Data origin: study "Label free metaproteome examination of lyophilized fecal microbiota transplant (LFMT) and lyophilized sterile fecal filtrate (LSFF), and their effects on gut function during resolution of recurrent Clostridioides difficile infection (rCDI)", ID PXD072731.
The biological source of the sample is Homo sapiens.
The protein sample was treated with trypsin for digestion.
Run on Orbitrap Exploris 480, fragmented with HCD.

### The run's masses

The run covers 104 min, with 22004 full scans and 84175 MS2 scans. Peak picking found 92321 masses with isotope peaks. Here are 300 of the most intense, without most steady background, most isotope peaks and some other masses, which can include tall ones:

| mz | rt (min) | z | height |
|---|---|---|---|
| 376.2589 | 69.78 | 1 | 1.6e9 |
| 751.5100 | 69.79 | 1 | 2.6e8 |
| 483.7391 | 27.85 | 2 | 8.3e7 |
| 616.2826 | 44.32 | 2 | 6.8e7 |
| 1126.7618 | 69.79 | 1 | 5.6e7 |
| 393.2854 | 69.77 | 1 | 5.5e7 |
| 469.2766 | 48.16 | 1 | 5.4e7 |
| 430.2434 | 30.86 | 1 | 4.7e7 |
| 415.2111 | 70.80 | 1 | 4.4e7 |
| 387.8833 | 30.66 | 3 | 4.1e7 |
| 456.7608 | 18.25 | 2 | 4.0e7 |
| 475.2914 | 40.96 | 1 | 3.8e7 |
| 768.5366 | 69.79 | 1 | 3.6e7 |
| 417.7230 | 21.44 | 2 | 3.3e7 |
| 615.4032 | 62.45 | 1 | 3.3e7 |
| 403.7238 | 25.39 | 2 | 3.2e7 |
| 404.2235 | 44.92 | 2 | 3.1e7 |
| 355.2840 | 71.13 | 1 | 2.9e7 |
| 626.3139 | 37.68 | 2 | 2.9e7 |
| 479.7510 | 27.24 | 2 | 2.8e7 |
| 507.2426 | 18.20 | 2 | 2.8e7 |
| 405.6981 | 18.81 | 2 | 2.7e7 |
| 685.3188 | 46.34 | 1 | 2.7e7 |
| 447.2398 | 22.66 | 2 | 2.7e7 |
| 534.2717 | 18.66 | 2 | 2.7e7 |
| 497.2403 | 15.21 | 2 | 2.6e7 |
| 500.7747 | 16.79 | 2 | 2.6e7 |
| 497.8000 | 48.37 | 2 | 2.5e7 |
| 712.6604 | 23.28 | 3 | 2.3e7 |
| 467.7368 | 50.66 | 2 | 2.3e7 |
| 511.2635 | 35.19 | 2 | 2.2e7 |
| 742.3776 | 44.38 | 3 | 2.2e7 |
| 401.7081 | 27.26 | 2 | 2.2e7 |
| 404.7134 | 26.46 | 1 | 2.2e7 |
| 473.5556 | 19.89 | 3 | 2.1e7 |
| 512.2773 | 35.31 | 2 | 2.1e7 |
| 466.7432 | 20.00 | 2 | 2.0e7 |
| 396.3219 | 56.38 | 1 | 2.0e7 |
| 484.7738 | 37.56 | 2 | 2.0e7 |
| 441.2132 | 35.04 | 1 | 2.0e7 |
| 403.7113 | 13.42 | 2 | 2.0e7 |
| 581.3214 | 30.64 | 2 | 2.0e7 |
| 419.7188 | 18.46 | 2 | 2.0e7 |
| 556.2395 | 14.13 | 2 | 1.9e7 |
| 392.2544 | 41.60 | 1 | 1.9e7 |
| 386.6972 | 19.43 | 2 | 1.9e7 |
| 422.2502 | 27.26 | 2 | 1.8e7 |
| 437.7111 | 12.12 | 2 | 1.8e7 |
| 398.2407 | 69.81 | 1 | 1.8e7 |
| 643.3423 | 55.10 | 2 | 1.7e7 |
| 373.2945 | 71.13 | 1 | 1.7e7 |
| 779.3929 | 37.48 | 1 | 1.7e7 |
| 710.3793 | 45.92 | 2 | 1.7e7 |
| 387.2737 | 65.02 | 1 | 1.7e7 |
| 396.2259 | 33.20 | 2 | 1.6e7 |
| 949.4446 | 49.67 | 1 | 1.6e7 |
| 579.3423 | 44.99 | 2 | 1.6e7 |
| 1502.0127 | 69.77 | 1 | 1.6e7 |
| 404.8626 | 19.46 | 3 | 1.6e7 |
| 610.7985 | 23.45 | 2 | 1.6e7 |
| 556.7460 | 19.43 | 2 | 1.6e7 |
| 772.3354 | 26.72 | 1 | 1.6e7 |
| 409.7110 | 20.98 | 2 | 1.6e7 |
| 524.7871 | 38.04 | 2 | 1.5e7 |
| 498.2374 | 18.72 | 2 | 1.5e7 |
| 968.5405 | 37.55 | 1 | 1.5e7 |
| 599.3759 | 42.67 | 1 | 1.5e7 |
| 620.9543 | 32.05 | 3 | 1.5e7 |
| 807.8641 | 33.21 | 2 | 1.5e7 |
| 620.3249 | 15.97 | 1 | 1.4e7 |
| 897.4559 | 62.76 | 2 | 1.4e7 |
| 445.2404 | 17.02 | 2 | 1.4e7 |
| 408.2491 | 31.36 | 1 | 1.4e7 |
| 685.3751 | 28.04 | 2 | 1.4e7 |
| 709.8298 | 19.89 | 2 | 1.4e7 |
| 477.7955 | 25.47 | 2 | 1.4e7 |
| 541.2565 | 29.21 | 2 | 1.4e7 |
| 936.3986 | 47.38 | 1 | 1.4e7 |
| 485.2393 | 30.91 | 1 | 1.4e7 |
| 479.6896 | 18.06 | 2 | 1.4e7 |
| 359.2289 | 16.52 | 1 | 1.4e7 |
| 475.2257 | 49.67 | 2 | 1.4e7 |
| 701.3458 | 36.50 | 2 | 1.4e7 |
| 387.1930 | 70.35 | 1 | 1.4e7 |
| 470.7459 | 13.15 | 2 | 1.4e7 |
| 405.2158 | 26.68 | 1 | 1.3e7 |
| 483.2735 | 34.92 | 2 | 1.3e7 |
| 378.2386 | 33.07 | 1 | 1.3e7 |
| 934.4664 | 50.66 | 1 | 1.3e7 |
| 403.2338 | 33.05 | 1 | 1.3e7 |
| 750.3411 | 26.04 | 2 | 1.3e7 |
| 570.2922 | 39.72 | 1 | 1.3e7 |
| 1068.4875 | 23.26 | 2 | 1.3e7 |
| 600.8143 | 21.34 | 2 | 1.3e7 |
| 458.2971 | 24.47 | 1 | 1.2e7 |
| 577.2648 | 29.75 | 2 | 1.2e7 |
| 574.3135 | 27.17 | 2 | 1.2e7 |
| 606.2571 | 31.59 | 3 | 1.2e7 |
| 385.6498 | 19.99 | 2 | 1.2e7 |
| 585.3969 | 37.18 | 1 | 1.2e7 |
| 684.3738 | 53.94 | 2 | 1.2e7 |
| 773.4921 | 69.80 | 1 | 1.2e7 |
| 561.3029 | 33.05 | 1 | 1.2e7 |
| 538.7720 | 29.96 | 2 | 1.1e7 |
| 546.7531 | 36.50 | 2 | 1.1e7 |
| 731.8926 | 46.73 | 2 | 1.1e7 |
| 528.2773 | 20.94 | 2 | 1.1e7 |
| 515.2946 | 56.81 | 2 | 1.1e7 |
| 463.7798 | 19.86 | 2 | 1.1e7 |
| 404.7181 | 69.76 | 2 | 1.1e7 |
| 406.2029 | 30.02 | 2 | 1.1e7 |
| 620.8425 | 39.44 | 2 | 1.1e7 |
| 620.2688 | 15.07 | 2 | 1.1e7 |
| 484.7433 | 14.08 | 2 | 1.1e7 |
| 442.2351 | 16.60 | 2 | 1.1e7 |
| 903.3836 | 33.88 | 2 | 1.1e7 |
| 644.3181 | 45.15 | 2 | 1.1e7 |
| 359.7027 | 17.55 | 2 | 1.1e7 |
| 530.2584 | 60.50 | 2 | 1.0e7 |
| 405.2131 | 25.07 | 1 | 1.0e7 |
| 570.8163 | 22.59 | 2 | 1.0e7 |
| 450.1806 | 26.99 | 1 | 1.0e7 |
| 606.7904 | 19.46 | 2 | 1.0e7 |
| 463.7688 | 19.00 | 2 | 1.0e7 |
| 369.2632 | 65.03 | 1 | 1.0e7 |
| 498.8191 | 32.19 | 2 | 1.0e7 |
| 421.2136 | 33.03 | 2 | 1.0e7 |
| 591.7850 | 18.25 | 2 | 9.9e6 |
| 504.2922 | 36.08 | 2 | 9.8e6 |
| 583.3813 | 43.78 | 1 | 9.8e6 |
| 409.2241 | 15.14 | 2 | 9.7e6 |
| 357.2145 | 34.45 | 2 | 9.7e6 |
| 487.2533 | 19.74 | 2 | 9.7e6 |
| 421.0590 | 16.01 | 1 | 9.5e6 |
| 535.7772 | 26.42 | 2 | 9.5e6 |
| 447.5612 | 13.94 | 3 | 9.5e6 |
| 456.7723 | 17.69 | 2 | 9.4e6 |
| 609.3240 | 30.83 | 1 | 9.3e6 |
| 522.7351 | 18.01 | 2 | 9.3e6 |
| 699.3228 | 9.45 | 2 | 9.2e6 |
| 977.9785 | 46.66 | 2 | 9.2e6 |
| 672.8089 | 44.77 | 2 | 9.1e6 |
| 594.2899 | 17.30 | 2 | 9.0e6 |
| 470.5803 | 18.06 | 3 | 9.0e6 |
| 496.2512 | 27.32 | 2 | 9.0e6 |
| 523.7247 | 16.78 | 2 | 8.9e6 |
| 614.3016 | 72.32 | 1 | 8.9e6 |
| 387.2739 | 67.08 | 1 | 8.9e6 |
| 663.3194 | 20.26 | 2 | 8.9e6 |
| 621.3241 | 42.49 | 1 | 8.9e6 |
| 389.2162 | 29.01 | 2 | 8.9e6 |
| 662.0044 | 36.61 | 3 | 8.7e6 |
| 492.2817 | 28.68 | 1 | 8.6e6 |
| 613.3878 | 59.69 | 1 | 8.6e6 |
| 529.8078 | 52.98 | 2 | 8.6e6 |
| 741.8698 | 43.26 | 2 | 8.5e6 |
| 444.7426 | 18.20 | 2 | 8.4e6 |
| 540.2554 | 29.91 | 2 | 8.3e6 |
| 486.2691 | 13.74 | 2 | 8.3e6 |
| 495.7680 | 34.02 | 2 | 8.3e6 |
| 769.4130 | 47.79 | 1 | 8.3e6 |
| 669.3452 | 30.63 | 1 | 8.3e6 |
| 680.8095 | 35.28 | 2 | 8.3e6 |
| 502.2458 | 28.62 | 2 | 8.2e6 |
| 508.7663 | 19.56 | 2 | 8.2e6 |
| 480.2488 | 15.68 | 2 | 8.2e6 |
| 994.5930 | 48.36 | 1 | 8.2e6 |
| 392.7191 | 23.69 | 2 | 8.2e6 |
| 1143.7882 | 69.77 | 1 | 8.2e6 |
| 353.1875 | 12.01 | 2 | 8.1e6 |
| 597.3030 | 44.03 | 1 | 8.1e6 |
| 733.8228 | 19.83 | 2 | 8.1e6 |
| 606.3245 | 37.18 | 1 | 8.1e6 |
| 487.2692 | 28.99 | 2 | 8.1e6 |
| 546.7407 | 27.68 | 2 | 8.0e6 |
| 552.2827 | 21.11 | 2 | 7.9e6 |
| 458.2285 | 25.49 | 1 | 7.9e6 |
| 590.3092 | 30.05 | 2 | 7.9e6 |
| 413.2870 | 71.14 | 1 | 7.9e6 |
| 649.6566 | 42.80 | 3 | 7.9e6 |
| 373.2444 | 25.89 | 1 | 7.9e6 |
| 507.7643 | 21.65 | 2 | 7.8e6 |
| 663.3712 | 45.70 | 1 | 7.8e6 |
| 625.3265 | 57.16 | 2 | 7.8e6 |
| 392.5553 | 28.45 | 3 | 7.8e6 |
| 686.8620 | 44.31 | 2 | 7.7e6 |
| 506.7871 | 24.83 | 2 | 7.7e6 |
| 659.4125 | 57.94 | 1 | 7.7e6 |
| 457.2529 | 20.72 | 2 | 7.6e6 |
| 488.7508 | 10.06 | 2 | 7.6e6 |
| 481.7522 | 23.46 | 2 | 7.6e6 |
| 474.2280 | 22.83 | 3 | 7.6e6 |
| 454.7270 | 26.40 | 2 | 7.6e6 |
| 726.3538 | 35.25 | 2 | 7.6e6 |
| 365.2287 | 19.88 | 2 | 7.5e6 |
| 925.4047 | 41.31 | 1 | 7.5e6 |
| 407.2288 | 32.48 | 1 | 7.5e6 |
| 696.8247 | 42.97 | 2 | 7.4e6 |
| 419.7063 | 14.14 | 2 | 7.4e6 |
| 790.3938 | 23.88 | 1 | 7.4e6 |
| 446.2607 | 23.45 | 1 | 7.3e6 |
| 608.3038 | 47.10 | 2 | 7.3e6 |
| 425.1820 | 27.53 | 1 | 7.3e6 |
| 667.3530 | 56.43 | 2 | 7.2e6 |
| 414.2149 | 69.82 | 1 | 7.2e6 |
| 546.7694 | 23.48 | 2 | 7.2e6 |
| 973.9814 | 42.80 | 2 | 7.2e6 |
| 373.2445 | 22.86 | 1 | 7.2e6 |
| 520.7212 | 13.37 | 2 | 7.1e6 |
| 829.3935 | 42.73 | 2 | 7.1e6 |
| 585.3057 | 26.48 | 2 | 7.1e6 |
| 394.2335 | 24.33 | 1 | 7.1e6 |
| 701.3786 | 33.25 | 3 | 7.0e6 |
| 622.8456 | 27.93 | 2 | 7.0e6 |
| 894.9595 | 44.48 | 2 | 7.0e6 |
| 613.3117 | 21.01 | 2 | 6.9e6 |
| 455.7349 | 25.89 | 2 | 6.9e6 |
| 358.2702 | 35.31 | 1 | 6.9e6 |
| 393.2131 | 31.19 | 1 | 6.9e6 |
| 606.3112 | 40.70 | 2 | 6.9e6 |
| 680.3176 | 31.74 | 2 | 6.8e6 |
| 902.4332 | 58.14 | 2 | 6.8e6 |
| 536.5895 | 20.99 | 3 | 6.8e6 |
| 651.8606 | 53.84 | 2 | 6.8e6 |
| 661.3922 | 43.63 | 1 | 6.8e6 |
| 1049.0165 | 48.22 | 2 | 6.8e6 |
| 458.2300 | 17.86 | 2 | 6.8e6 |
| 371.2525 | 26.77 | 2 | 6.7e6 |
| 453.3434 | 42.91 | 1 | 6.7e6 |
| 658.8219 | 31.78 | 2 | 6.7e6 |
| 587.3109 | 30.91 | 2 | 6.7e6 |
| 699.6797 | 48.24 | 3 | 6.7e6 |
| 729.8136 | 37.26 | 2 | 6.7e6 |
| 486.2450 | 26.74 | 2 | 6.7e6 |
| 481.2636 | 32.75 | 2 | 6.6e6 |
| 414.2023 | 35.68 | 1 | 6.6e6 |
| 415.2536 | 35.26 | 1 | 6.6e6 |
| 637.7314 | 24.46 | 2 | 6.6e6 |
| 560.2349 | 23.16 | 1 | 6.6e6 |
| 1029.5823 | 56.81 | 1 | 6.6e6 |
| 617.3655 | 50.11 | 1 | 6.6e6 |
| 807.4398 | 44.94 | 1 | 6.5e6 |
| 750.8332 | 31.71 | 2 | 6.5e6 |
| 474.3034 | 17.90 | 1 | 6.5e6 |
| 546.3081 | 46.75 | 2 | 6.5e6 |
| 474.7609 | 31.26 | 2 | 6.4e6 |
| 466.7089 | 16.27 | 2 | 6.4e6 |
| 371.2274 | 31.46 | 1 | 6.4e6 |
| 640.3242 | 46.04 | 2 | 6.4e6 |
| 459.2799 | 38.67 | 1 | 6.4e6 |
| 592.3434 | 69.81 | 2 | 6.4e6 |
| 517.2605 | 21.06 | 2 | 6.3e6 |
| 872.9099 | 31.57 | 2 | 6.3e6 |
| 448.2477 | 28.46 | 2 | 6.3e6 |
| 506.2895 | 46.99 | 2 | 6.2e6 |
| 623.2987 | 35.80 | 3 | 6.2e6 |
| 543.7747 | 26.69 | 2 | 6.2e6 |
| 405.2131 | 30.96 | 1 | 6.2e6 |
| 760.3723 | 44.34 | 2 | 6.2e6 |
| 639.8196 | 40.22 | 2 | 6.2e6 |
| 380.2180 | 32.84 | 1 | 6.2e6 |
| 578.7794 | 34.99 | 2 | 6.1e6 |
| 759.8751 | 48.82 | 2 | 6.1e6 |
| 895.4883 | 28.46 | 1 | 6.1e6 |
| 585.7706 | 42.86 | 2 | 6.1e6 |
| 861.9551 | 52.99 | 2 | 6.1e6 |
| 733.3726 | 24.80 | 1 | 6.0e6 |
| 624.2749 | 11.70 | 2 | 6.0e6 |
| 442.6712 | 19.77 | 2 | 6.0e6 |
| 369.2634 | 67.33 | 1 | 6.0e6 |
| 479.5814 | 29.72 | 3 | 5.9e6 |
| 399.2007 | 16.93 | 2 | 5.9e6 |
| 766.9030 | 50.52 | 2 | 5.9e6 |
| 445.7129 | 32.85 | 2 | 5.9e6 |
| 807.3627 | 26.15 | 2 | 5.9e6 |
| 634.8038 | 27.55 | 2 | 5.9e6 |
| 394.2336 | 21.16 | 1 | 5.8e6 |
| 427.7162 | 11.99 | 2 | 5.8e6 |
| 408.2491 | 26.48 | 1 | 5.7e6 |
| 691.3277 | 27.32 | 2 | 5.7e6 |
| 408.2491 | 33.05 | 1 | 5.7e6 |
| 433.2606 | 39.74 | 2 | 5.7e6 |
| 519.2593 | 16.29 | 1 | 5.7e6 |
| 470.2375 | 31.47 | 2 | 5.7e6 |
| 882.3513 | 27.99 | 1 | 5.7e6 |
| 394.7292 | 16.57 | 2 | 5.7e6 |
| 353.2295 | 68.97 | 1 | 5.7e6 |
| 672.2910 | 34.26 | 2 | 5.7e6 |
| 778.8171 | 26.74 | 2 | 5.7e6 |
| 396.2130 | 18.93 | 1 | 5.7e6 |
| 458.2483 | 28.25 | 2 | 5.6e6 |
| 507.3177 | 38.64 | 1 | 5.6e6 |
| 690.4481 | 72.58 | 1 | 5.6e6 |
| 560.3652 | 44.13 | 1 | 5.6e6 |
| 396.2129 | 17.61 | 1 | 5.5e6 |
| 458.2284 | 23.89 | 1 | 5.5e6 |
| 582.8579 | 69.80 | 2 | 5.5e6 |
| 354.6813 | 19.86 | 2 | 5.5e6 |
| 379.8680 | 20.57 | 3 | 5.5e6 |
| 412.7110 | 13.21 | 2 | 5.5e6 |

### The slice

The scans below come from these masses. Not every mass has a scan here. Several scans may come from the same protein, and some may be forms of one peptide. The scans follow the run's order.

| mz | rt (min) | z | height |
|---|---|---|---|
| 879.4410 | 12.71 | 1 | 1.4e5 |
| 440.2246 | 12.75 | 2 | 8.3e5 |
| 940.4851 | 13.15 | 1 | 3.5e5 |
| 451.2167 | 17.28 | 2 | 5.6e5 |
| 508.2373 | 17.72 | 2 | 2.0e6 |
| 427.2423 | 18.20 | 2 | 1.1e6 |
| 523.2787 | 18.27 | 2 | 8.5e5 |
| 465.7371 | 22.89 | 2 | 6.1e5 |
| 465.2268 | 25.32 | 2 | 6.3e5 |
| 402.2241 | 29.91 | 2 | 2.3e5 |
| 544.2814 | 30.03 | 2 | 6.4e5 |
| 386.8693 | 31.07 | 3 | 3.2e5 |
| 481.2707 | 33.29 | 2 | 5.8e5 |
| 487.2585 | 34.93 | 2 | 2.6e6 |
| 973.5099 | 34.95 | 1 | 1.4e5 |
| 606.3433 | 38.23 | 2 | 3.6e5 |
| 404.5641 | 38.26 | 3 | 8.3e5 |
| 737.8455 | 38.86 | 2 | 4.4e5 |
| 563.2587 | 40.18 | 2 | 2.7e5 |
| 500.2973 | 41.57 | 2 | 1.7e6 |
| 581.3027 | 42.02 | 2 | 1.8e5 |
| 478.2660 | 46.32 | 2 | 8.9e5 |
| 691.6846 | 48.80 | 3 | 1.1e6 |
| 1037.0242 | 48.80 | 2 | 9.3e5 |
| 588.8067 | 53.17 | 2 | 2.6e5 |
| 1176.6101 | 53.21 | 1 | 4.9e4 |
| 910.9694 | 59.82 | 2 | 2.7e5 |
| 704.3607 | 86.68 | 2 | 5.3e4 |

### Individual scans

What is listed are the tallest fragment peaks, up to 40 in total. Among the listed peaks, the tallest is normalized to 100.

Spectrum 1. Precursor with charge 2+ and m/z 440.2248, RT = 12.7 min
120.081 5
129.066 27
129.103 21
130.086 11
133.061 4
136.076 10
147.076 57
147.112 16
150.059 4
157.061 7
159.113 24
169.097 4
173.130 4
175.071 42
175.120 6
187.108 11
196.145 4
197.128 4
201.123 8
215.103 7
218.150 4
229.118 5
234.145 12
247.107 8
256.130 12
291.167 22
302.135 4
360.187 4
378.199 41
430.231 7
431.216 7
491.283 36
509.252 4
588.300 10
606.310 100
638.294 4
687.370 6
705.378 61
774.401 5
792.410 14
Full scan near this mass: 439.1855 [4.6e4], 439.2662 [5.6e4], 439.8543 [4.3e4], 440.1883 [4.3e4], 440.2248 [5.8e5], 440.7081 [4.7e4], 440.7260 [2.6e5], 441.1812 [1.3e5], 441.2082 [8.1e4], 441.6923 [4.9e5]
Ion assignments:
y1 +K	147.11
y2 +S	234.15
y3 +G	291.17
y4 +S	378.20
y5 +L	491.28
y6 +D	606.31
y7 +V	705.38
y8 +S	792.41
b2 +SS	175.07
y1-H2O	129.10
y1-NH3	130.09
y4-H2O	360.19
y6-H2O	588.30
y7-H2O	687.37
y8-H2O	774.40
b2-H2O	157.06
b3-H2O	256.13
a2	147.08
p-H2O++	431.22
internal-SV-CO	159.11
internal-SV-H2O	169.10
internal-LS-CO	173.13
internal-SV	187.11
internal-LS	201.12
internal-VD	215.10
internal-DL	229.12
internal-SVD	302.14
Possible identities:
#1 SSVDLSGSK - confident
Source protein: IgGFc-binding protein (FCGBP, Q9Y6R7)

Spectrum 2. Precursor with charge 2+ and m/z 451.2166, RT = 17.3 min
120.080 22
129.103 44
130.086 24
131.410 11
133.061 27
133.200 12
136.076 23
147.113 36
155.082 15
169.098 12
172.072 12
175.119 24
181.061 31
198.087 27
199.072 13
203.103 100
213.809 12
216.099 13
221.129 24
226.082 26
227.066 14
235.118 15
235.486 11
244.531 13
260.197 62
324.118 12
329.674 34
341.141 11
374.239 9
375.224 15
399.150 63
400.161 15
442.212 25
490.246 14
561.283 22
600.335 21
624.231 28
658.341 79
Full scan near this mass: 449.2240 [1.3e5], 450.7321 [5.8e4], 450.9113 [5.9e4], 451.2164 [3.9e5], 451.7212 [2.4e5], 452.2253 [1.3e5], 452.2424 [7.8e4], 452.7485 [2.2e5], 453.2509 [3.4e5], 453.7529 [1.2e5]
Ion assignments:
y1 +K	147.11
y2 +L	260.20
y3 +D	375.22
y4 +D	490.25
y5 +A	561.28
y6 +P	658.34
y6++	329.67
b3 +QDP	341.14
y1-H2O	129.10
y1-NH3	130.09
b2-H2O	226.08
b2-NH3	227.07
b3-NH3	324.12
b6-H2O	624.23
a2	216.10
p-H2O++	442.21
internal-PA	169.10
internal-DPAD	399.15
Possible identities:
#1 QDPADDLK - confident
Source protein: IgGFc-binding protein (FCGBP, Q9Y6R7)

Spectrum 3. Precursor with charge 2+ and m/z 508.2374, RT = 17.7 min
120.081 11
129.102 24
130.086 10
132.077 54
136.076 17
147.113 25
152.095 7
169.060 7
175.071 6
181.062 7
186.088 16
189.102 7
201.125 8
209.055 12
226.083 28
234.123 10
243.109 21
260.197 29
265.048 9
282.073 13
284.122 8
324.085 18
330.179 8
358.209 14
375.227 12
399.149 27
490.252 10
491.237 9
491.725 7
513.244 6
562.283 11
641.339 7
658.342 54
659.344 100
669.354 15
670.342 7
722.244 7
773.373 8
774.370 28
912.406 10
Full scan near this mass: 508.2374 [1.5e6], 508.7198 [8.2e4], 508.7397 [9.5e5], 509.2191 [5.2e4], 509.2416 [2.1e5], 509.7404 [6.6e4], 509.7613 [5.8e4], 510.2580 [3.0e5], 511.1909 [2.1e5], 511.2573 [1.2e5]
Compared with scan 2, this peptide measures about 114.04 Da heavier. The peaks in common include scan 2's y1, y2, y3, y4 and y6.
Ion assignments:
y1 +K	147.11
y2 +L	260.20
y3 +D	375.23
y4 +D	490.25
y6 +PA	658.34
y7 +D	773.37
b2 +NQ	243.11
y1-H2O	129.10
y1-NH3	130.09
b2-NH3	226.08
internal-DPA	284.12
internal-DPAD	399.15
Possible identities:
#1 NQDPADDLK - confident
Source protein: IgGFc-binding protein (FCGBP, Q9Y6R7)

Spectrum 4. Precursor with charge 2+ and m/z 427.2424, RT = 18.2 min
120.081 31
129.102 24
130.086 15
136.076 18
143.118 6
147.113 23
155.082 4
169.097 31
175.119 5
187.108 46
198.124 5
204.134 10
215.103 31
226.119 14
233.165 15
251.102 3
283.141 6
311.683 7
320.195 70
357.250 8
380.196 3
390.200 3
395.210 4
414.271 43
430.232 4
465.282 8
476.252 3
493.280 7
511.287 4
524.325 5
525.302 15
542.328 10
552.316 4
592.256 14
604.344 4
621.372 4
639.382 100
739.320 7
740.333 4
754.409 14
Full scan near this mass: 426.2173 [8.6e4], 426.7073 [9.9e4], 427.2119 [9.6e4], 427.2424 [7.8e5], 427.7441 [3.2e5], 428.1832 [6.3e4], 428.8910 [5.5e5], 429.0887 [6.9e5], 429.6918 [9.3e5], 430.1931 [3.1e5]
Ion assignments:
y1 +K	147.11
y3 +PL	357.25
y4 +G	414.27
y5 +Q	542.33
y6 +P	639.38
y6++	320.20
y7 +D	754.41
b2 +VD	215.10
y1-H2O	129.10
y1-NH3	130.09
y5-NH3	525.30
y6-NH3++	311.68
a2	187.11
internal-GP	155.08
internal-PQ-CO	198.12
internal-PQ	226.12
internal-PQG	283.14
internal-PQGP	380.20
internal-PQGPL	493.28
Possible identities:
#1 VDPQGPLK - confident
Source protein: IgGFc-binding protein (FCGBP, Q9Y6R7)

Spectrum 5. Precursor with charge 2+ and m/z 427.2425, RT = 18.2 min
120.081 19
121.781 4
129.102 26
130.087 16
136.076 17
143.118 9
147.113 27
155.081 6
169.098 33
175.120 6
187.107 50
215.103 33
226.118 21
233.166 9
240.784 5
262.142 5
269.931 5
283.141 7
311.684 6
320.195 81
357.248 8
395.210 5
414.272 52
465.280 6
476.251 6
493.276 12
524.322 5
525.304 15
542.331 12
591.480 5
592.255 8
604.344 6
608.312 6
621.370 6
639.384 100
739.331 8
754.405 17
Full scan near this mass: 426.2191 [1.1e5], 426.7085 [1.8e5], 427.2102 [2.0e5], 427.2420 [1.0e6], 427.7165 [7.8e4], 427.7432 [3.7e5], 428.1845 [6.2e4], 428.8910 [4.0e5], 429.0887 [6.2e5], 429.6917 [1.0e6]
Same precursor as scan 4 and at about the same time. Shared peaks include that scan's b2, y1, y3, y4, y5, y6, y6++ and y7.
Ion assignments:
y1 +K	147.11
y3 +PL	357.25
y4 +G	414.27
y5 +Q	542.33
y6 +P	639.38
y6++	320.20
y7 +D	754.41
b2 +VD	215.10
y1-H2O	129.10
y1-NH3	130.09
y5-NH3	525.30
y6-NH3++	311.68
a2	187.11
internal-GP	155.08
internal-PQ	226.12
internal-PQG	283.14
internal-PQGPL	493.28
Possible identities:
#1 VDPQGPLK - confident
Source protein: IgGFc-binding protein (FCGBP, Q9Y6R7)

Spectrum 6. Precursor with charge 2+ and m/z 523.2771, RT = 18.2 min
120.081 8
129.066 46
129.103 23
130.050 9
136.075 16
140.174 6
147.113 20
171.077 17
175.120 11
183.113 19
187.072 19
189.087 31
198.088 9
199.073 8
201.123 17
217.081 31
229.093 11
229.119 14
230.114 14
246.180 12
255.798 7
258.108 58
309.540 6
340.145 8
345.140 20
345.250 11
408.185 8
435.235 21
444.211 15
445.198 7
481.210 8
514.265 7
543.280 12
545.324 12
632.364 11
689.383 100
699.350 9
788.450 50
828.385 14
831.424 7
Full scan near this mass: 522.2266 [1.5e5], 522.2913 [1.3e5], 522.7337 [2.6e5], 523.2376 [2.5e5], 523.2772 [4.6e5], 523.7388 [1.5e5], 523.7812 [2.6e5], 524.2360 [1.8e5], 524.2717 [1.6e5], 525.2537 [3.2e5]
Ion assignments:
y1 +K	147.11
y2 +V	246.18
y3 +V	345.25
y5 +AE	545.32
y6 +S	632.36
y7 +G	689.38
y8 +V	788.45
b2 +AG	129.07
b3 +E	258.11
y1-H2O	129.10
a3	230.11
internal-GE	187.07
internal-EV-CO	201.12
internal-EV	229.12
internal-GSAE	345.14
Possible identities:
#1 AGEVGSAEVVK - confident
Source protein: Adenosine deaminase (ADA, P00813)

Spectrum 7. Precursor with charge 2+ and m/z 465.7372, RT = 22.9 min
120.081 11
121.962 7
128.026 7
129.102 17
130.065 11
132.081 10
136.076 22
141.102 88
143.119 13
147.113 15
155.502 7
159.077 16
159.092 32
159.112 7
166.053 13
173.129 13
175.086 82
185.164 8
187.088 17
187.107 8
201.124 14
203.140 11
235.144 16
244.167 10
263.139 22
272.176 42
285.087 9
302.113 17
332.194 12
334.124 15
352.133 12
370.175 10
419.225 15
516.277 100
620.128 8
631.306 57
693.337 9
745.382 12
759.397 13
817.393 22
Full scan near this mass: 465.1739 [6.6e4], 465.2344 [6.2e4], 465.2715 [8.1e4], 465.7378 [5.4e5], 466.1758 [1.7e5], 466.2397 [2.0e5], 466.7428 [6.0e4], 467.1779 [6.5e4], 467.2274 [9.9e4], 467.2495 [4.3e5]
Ion assignments:
y1 +K	147.11
y3 +GQ	332.19
y4 +S	419.23
y5 +P	516.28
y6 +D	631.31
y7 +W	817.39
y1-H2O	129.10
a2	272.18
internal-PSGQ	370.18
imm(W)	159.09
Possible identities:
#1 LWDPSGQK - confident
Source protein: Calcium-activated chloride channel regulator 1 (CLCA1, A8K7I4)

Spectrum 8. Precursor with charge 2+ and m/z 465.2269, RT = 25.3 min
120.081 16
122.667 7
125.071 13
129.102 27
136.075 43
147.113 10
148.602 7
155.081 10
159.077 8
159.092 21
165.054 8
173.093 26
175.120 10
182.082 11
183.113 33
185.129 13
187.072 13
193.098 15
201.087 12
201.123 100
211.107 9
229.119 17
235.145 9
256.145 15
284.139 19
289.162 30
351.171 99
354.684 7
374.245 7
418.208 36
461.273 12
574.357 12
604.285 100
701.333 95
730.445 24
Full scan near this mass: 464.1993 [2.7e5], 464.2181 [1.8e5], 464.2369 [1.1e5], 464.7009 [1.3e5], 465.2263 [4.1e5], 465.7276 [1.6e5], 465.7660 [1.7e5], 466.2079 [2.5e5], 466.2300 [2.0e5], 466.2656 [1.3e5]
Ion assignments:
y1 +R	175.12
y2 +N	289.16
y3 +E	418.21
y4 +W	604.29
y5 +P	701.33
y5++	351.17
b2 +EV	229.12
b2-H2O	211.11
a2	201.12
internal-PW-CO	256.15
internal-PW	284.14
imm(W)	159.09
Possible identities:
#1 EVPWENR - confident
Source protein: Cystatin-SN (CST1, P01037)

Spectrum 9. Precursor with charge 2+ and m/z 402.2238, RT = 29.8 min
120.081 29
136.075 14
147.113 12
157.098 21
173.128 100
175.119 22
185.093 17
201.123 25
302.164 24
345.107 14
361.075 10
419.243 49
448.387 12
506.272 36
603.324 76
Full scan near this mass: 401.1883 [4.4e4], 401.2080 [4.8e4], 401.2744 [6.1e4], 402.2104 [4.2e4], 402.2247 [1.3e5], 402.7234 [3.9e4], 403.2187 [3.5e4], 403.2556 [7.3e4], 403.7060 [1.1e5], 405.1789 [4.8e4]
Ion assignments:
y1 +R	175.12
y3 +PF	419.24
y4 +S	506.27
y5 +P	603.32
y5++	302.16
b2 +SI	201.12
a2	173.13
internal-PS-CO	157.10
internal-PS	185.09
imm(F)	120.08
Possible identities:
#1 SIPSPFR - probable
Source protein: IgGFc-binding protein (FCGBP, Q9Y6R7)

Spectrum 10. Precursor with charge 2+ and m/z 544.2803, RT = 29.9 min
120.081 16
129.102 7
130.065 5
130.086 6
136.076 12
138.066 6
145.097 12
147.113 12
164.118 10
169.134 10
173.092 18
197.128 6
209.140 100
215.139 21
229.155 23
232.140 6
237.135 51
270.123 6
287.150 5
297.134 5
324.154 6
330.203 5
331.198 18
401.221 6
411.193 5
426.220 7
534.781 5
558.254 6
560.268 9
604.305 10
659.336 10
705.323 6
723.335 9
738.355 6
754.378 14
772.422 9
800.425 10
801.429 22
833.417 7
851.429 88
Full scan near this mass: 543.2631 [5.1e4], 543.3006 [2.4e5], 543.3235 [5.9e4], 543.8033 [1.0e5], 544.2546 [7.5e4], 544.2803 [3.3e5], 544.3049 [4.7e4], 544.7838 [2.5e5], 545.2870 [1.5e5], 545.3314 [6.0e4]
Ion assignments:
y1 +K	147.11
y6	754.38
y7 +P	851.43
y7++	426.22
b2 +HV	237.14
y1-H2O	129.10
y1-NH3	130.09
y7-H2O	833.42
a2	209.14
internal-VP-CO	169.13
internal-VP	197.13
internal-PPE	324.15
internal-PPESF	558.25
internal-PPESFF	705.32
imm(F)	120.08
Possible identities:
#1 HVPPESFFK - possible
Source protein: IgGFc-binding protein (FCGBP, Q9Y6R7), if the peptide is right

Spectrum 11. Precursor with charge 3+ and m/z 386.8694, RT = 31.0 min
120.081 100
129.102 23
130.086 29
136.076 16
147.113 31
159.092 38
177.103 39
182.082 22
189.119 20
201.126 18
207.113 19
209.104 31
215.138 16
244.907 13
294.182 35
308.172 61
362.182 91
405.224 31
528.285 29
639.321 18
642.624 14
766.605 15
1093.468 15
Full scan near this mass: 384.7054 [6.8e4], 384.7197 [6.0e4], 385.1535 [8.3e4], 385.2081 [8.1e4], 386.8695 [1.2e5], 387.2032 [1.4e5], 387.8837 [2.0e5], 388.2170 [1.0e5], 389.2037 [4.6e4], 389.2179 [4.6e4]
Ion assignments:
y1 +K	147.11
y2 +F	294.18
y4 +SF	528.29
b2 +AH	209.10
b3 +V	308.17
b4 +P	405.22
y1-H2O	129.10
y1-NH3	130.09
y5-H2O	639.32
imm(F)	120.08
Possible identities:
#1 AHVPPESFFK - confident
Source protein: IgGFc-binding protein (FCGBP, Q9Y6R7)

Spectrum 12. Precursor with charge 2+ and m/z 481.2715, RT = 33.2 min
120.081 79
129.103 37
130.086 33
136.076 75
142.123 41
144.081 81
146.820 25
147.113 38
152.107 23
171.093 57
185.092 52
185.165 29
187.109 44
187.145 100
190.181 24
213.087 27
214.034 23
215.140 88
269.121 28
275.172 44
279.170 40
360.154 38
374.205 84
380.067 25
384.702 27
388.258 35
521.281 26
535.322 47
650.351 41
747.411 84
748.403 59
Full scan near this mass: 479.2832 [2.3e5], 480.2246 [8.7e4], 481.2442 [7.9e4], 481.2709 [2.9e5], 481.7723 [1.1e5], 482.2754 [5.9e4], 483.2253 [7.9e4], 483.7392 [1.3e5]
Ion assignments:
y1 +K	147.11
y3 +AG	275.17
y4 +I	388.26
y5 +F	535.32
y6 +D	650.35
y7 +P	747.41
y7++	374.21
b2 +LT	215.14
y1-H2O	129.10
y1-NH3	130.09
y2-NH3	187.11
a2	187.15
internal-PD-CO	185.09
internal-PD	213.09
internal-PDF	360.15
imm(F)	120.08
Possible identities:
#1 LTPDFIAGK - confident
Source protein: Calcium-activated chloride channel regulator 1 (CLCA1, A8K7I4)

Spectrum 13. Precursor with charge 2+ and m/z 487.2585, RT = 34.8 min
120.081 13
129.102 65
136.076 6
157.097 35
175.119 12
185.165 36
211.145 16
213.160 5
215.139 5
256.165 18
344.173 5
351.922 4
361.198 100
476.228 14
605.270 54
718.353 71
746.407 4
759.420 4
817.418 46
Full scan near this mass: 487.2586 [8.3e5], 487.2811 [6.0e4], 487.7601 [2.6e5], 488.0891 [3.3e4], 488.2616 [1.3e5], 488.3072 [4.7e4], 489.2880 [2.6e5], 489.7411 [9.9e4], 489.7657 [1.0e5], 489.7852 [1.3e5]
Ion assignments:
y1 +R	175.12
y2 +W	361.20
y3 +D	476.23
y4 +E	605.27
y5 +I	718.35
y6 +V	817.42
b2 +GV	157.10
b3 +V	256.17
y2-NH3	344.17
a2	129.10
internal-VI-CO	185.17
internal-VI	213.16
Possible identities:
#1 GVVIEDWR - confident
Source protein: IgGFc-binding protein (FCGBP, Q9Y6R7)

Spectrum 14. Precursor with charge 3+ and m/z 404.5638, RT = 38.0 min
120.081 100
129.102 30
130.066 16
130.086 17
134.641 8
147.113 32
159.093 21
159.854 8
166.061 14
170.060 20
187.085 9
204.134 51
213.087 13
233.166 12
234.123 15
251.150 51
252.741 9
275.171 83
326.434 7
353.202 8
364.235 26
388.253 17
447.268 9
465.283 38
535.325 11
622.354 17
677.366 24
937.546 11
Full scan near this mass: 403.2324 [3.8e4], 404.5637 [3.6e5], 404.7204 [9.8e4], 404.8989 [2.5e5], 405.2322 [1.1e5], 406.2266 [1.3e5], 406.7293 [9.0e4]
Relative to scan 12, this peptide measures about 250.14 Da heavier. Recurring here: scan 12's y1, y3, y4 and y5. Moved by the same mass: scan 12's b2 to 465.28 (b4 here).
Ion assignments:
y1 +K	147.11
y2 +G	204.13
y3 +A	275.17
y4 +I	388.25
y5 +F	535.33
b2 +IH	251.15
b3 +L	364.24
b4 +T	465.28
b6 +PD	677.37
y1-H2O	129.10
y1-NH3	130.09
b4-H2O	447.27
internal-PD	213.09
imm(F)	120.08
Possible identities:
#1 IHLTPDFIAGK - confident
Source protein: Calcium-activated chloride channel regulator 1 (CLCA1, A8K7I4)

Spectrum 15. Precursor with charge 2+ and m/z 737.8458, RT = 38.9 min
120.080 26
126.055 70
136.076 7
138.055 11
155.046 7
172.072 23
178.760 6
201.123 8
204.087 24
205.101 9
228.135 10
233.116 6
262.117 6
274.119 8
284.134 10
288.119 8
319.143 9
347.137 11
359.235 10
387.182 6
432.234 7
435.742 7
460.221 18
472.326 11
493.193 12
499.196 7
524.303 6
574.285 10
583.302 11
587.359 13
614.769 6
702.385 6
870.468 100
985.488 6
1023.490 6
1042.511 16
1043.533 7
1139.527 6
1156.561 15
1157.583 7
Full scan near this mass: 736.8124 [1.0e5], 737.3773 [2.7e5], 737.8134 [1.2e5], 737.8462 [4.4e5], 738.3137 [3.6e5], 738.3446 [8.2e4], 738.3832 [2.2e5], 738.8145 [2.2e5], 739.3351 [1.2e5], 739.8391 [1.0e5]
Ion assignments:
y3 +ALR	359.24
y4 +L	472.33
y5 +D	587.36
y6 +D	702.39
y8 +PA	870.47
y8++	435.74
y9 +D	985.49
y10 +G	1042.51
y11 +N	1156.56
b2 +GN	172.07
b3 +F	319.14
y11-NH3	1139.53
b2-NH3	155.05
internal-NF	262.12
imm(F)	120.08
Possible identities:
#1 GNFNGDPADDLALR - probable
Source protein: IgGFc-binding protein (FCGBP, Q9Y6R7)

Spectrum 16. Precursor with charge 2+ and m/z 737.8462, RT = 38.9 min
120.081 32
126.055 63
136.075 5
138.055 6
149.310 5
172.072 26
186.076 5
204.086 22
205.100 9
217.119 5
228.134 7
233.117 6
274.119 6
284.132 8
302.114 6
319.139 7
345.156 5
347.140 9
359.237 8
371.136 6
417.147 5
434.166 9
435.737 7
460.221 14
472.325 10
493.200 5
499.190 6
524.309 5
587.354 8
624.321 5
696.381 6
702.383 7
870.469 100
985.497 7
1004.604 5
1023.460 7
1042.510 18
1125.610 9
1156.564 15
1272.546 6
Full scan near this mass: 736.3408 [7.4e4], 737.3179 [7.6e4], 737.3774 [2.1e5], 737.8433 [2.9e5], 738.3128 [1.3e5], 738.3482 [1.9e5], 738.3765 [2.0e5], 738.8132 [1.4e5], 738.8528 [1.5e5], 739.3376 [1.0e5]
The same precursor as scan 15 and at about the same time. Shared peaks include that scan's y4, y5, y6, y8, y8++, y9, y10 and y11.
Ion assignments:
y3 +ALR	359.24
y4 +L	472.33
y5 +D	587.35
y6 +D	702.38
y8 +PA	870.47
y8++	435.74
y9 +D	985.50
y10 +G	1042.51
y11 +N	1156.56
b2 +GN	172.07
b3 +F	319.14
b3-NH3	302.11
internal-FNGD	434.17
imm(F)	120.08
Possible identities:
#1 GNFNGDPADDLALR - confident
Source protein: IgGFc-binding protein (FCGBP, Q9Y6R7)

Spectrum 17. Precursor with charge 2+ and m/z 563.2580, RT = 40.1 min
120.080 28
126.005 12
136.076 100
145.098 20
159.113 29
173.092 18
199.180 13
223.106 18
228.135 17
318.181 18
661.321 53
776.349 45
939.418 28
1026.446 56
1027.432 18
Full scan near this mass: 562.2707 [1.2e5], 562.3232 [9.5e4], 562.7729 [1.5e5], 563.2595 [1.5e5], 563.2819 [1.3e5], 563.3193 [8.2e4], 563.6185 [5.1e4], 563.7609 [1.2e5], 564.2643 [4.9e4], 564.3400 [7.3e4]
Ion assignments:
y4	661.32
y5 +D	776.35
y6 +Y	939.42
y7 +S	1026.45
a2	159.11
imm(Y)	136.08
Possible identities:
#1 VSYDWNWR - confident
Source protein: IgGFc-binding protein (FCGBP, Q9Y6R7)

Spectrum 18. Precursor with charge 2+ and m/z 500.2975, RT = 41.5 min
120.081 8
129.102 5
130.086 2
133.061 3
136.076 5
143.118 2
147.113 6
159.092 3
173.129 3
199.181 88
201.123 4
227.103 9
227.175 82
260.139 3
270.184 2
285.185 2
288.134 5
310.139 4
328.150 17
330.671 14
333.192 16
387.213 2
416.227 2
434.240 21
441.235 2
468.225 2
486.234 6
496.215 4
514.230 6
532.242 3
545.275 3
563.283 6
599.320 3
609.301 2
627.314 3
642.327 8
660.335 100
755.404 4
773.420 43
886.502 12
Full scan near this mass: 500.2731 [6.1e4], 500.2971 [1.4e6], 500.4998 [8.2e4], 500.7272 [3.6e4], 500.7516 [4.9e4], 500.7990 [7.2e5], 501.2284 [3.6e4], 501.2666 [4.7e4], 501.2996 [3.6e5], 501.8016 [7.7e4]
Ion assignments:
y1 +K	147.11
y2 +W	333.19
y3 +T	434.24
y4 +E	563.28
y5 +P	660.34
y5++	330.67
y6 +I	773.42
y6++	387.21
y7 +L	886.50
b2 +IL	227.18
y1-H2O	129.10
y1-NH3	130.09
y3-H2O	416.23
y4-H2O	545.28
y5-H2O	642.33
y6-H2O	755.40
a2	199.18
internal-PE	227.10
internal-TW-CO	260.14
internal-TW	288.13
internal-PET-H2O	310.14
internal-PET	328.15
internal-IPET	441.24
internal-PETW	514.23
imm(W)	159.09
Possible identities:
#1 ILIPETWK - confident
Source protein: Calcium-activated chloride channel regulator 1 (CLCA1, A8K7I4)

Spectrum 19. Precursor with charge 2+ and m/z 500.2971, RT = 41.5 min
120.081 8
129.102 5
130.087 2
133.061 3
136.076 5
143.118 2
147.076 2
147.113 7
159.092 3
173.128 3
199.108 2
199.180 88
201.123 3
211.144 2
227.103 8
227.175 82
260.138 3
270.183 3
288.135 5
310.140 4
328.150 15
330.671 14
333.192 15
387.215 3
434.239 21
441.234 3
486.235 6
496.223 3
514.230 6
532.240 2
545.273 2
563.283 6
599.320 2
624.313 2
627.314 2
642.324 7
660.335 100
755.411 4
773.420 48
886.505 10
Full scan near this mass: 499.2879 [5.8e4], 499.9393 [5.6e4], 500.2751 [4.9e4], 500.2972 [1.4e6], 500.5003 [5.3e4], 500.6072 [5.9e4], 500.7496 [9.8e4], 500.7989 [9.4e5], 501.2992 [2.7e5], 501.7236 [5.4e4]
The same precursor as scan 18 and at about the same time. The peaks in common include scan 18's y2, y3, y4, y5, y5++, y6, y6++ and y7.
Ion assignments:
y1 +K	147.11
y2 +W	333.19
y3 +T	434.24
y4 +E	563.28
y5 +P	660.34
y5++	330.67
y6 +I	773.42
y6++	387.22
y7 +L	886.51
b2 +IL	227.18
y1-H2O	129.10
y1-NH3	130.09
y4-H2O	545.27
y5-H2O	642.32
y6-H2O	755.41
a2	199.18
internal-PE-CO	199.11
internal-IP	211.14
internal-PE	227.10
internal-TW-CO	260.14
internal-TW	288.14
internal-PET-H2O	310.14
internal-PET	328.15
internal-IPET	441.23
internal-PETW	514.23
imm(W)	159.09
Possible identities:
#1 ILIPETWK - confident
Source protein: Calcium-activated chloride channel regulator 1 (CLCA1, A8K7I4)

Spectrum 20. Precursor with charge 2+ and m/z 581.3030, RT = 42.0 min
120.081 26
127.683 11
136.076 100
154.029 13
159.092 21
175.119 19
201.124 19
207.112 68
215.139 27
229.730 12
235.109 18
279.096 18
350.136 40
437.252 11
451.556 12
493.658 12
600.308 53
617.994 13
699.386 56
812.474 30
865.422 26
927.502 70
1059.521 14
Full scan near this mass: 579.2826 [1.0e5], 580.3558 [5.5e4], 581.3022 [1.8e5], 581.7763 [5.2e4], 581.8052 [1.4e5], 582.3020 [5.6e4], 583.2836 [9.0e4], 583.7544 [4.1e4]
Ion assignments:
y1 +R	175.12
y3 +YV	437.25
y4 +Y	600.31
y5 +V	699.39
y6 +L	812.47
y7 +D	927.50
b2 +AY	235.11
b3 +D	350.14
a2	207.11
imm(Y)	136.08
Possible identities:
#1 AYDLVYYVR - confident
Source protein: IgGFc-binding protein (FCGBP, Q9Y6R7)

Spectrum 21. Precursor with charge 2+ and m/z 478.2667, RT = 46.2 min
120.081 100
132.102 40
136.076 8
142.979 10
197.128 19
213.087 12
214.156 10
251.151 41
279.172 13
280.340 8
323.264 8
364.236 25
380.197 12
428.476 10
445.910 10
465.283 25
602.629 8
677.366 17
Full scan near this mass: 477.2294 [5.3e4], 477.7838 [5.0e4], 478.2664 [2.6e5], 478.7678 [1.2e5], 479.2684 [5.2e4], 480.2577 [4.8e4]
Compared with scan 14, this peptide measures about 256.15 Da lighter. Recurring here: that scan's b2, b3, b4 and b6. Moved by the same mass: that scan's y4 to 132.10 (y1 here), y5 to 279.17 (y2 here).
Ion assignments:
y1 +I	132.10
y2 +F	279.17
b2 +IH	251.15
b3 +L	364.24
b4 +T	465.28
b6 +PD	677.37
internal-PD	213.09
imm(F)	120.08
Possible identities:
#1 IHLTPDFI - confident
Source protein: Calcium-activated chloride channel regulator 1 (CLCA1, A8K7I4)

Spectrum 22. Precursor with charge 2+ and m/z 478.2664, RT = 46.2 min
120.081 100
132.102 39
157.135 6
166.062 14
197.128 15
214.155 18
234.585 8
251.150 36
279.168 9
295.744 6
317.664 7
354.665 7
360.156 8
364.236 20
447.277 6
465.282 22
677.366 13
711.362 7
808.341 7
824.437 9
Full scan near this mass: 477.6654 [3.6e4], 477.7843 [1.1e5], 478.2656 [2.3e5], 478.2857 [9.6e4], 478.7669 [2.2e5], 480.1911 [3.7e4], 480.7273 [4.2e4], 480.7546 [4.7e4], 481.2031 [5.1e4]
Same precursor as scan 21 and at about the same time. Shared peaks include scan 21's b2, b3, b4, b6, y1 and y2.
Ion assignments:
y1 +I	132.10
y2 +F	279.17
b2 +IH	251.15
b3 +L	364.24
b4 +T	465.28
b6 +PD	677.37
b7 +F	824.44
b4-H2O	447.28
internal-PDF	360.16
imm(F)	120.08
Possible identities:
#1 IHLTPDFI - confident
Source protein: Calcium-activated chloride channel regulator 1 (CLCA1, A8K7I4)

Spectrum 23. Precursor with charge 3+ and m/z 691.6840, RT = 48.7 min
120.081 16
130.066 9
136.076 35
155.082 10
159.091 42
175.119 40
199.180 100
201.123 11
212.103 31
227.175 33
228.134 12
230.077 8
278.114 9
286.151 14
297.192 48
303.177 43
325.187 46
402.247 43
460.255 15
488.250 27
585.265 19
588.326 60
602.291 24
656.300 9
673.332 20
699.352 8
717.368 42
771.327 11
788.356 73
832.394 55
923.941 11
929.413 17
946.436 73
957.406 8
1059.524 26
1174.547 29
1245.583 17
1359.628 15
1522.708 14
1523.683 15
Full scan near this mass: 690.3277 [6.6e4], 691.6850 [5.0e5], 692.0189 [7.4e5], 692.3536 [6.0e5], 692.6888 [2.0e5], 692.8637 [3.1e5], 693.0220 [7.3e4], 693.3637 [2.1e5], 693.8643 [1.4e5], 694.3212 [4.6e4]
Ion assignments:
y1 +R	175.12
y2 +Q	303.18
y3 +V	402.25
y4 +W	588.33
y5 +E	717.37
y6 +D	832.39
y7 +N	946.44
y8 +L	1059.52
y9 +D	1174.55
y10 +A	1245.58
y11 +N	1359.63
y16++	923.94
b2 +II	227.18
y2-NH3	286.15
y5-H2O	699.35
y7-NH3	929.41
a2	199.18
internal-PG	155.08
internal-PGG	212.10
internal-LN	228.13
internal-ND	230.08
internal-YN	278.11
internal-IPGG	325.19
internal-PGGIY	488.25
internal-PGGIYN	602.29
imm(Y)	136.08
imm(W)	159.09
Possible identities:
#1 IIPGGIYNADLNDEWVQR - confident
Source protein: Cystatin-SN (CST1, P01037)

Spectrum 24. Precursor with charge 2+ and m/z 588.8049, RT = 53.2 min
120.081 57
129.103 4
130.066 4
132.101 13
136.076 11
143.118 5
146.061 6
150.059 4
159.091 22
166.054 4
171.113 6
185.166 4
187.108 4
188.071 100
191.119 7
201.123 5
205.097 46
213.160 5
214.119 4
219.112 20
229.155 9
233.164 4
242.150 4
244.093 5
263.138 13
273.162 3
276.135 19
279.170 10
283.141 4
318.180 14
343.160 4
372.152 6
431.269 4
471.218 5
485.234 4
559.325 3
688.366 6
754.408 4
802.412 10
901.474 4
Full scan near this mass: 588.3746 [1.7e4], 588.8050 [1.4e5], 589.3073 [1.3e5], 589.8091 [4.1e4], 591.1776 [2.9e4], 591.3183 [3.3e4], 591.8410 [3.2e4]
Ion assignments:
y1 +W	205.10
y2 +A	276.14
b2 +FA	219.11
b3 +V	318.18
b4 +L	431.27
b5 +Q	559.33
b6 +E	688.37
b7 +N	802.41
b8 +V	901.47
a2	191.12
internal-AV-CO	143.12
internal-AV	171.11
internal-VL-CO	185.17
internal-VL	213.16
internal-NV	214.12
internal-LQ	242.15
internal-EN	244.09
internal-ENV	343.16
internal-QEN	372.15
internal-QENV	471.22
internal-LQEN	485.23
imm(F)	120.08
imm(W)	159.09
Possible identities:
#1 FAVLQENVAW - confident
Source protein: IgGFc-binding protein (FCGBP, Q9Y6R7)

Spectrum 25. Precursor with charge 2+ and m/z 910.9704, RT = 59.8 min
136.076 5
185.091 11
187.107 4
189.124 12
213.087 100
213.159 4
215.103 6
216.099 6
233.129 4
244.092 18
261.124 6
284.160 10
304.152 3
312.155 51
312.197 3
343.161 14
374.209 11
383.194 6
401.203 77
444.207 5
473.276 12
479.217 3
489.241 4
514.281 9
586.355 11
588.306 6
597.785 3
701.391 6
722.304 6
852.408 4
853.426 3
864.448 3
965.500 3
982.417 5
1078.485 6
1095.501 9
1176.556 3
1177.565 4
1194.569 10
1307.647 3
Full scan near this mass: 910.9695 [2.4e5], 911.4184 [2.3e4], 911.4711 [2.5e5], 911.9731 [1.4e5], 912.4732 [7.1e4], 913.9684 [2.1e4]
Ion assignments:
y2 +VA	189.12
y3 +D	304.15
y4 +P	401.20
y5 +I	514.28
b2 +NE	244.09
b3 +V	343.16
b4 +T	444.21
b6 +YD	722.30
b8 +PY	982.42
b9 +L	1095.50
b10 +V	1194.57
b11 +L	1307.65
y4-H2O	383.19
b9-NH3	1078.49
b10-H2O	1176.56
a2	216.10
internal-DP-CO	185.09
internal-DV-CO	187.11
internal-DP	213.09
internal-LV	213.16
internal-DV	215.10
internal-PY-CO	233.13
internal-PY	261.12
internal-PDV	312.16
internal-PYL	374.21
internal-PYLV	473.28
internal-VTYD	479.22
imm(Y)	136.08
b10-H2O isotope	1177.57
Possible identities:
#1 NEVTYDPYLVLIPDVA - confident
Source protein: IgGFc-binding protein (FCGBP, Q9Y6R7)

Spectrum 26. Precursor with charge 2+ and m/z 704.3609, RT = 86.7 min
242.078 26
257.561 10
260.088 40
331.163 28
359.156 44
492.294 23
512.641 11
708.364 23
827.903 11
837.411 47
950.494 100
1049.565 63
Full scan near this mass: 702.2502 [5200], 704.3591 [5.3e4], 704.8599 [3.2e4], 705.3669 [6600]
Ion assignments:
y4	492.29
y6 +TD	708.36
y7 +E	837.41
y8 +I	950.49
y9 +V	1049.57
b3 +GSD	260.09
b4 +V	359.16
b3-H2O	242.08
a4	331.16
Possible identities:
#1 GSDVVIETDFGLR - confident
Source protein: IgGFc-binding protein (FCGBP, Q9Y6R7)

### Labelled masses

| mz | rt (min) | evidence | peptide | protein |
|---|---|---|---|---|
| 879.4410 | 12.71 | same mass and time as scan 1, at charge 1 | SSVDLSGSK | FCGBP |
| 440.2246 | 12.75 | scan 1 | SSVDLSGSK | FCGBP |
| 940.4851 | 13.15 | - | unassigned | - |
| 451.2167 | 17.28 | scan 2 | QDPADDLK | FCGBP |
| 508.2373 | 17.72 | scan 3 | NQDPADDLK | FCGBP |
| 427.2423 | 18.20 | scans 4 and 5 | VDPQGPLK | FCGBP |
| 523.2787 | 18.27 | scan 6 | AGEVGSAEVVK | ADA |
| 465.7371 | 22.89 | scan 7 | LWDPSGQK | CLCA1 |
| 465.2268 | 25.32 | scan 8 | EVPWENR | CST1 |
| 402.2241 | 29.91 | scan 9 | SIPSPFR | FCGBP |
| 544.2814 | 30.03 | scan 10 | HVPPESFFK (only a guess) | FCGBP, if the peptide is right |
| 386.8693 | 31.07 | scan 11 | AHVPPESFFK | FCGBP |
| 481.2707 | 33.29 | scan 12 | LTPDFIAGK | CLCA1 |
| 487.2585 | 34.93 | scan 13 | GVVIEDWR | FCGBP |
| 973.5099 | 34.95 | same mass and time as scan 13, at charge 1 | GVVIEDWR | FCGBP |
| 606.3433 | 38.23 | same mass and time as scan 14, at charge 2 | IHLTPDFIAGK | CLCA1 |
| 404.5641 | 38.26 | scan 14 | IHLTPDFIAGK | CLCA1 |
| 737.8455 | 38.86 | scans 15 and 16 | GNFNGDPADDLALR | FCGBP |
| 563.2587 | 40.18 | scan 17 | VSYDWNWR | FCGBP |
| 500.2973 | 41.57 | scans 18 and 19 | ILIPETWK | CLCA1 |
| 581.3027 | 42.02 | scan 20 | AYDLVYYVR | FCGBP |
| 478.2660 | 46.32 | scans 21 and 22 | IHLTPDFI | CLCA1 |
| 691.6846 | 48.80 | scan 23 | IIPGGIYNADLNDEWVQR | CST1 |
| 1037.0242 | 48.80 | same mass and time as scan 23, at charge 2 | IIPGGIYNADLNDEWVQR | CST1 |
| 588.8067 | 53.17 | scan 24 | FAVLQENVAW | FCGBP |
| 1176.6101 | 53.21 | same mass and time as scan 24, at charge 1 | FAVLQENVAW | FCGBP |
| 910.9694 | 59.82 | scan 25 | NEVTYDPYLVLIPDVA | FCGBP |
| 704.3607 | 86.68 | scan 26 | GSDVVIETDFGLR | FCGBP |

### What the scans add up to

- Scans 1, 2, 3, 4, 5, 9, 11, 13, 15, 16, 17, 20, 24, 25 and 26: 13 peptides of IgGFc-binding protein (FCGBP, Q9Y6R7). These scans cover residues 205-213, 325-340, 1004-1017, 1291-1300, 1353-1365, 1367-1375, 1478-1485, 1791-1798, 1894-1903, 1934-1941, 2215-2223 and 4973-4979 of its 5405 residues. Scan 10 may belong here too.
- Scans 7, 12, 14, 18, 19, 21 and 22: 5 peptides of Calcium-activated chloride channel regulator 1 (CLCA1, A8K7I4). These scans cover residues 79-86, 132-142 and 531-538 of its 914 residues.
- Scans 8 and 23: 2 peptides of Cystatin-SN (CST1, P01037). These scans cover residues 29-46 and 124-130 of its 141 residues.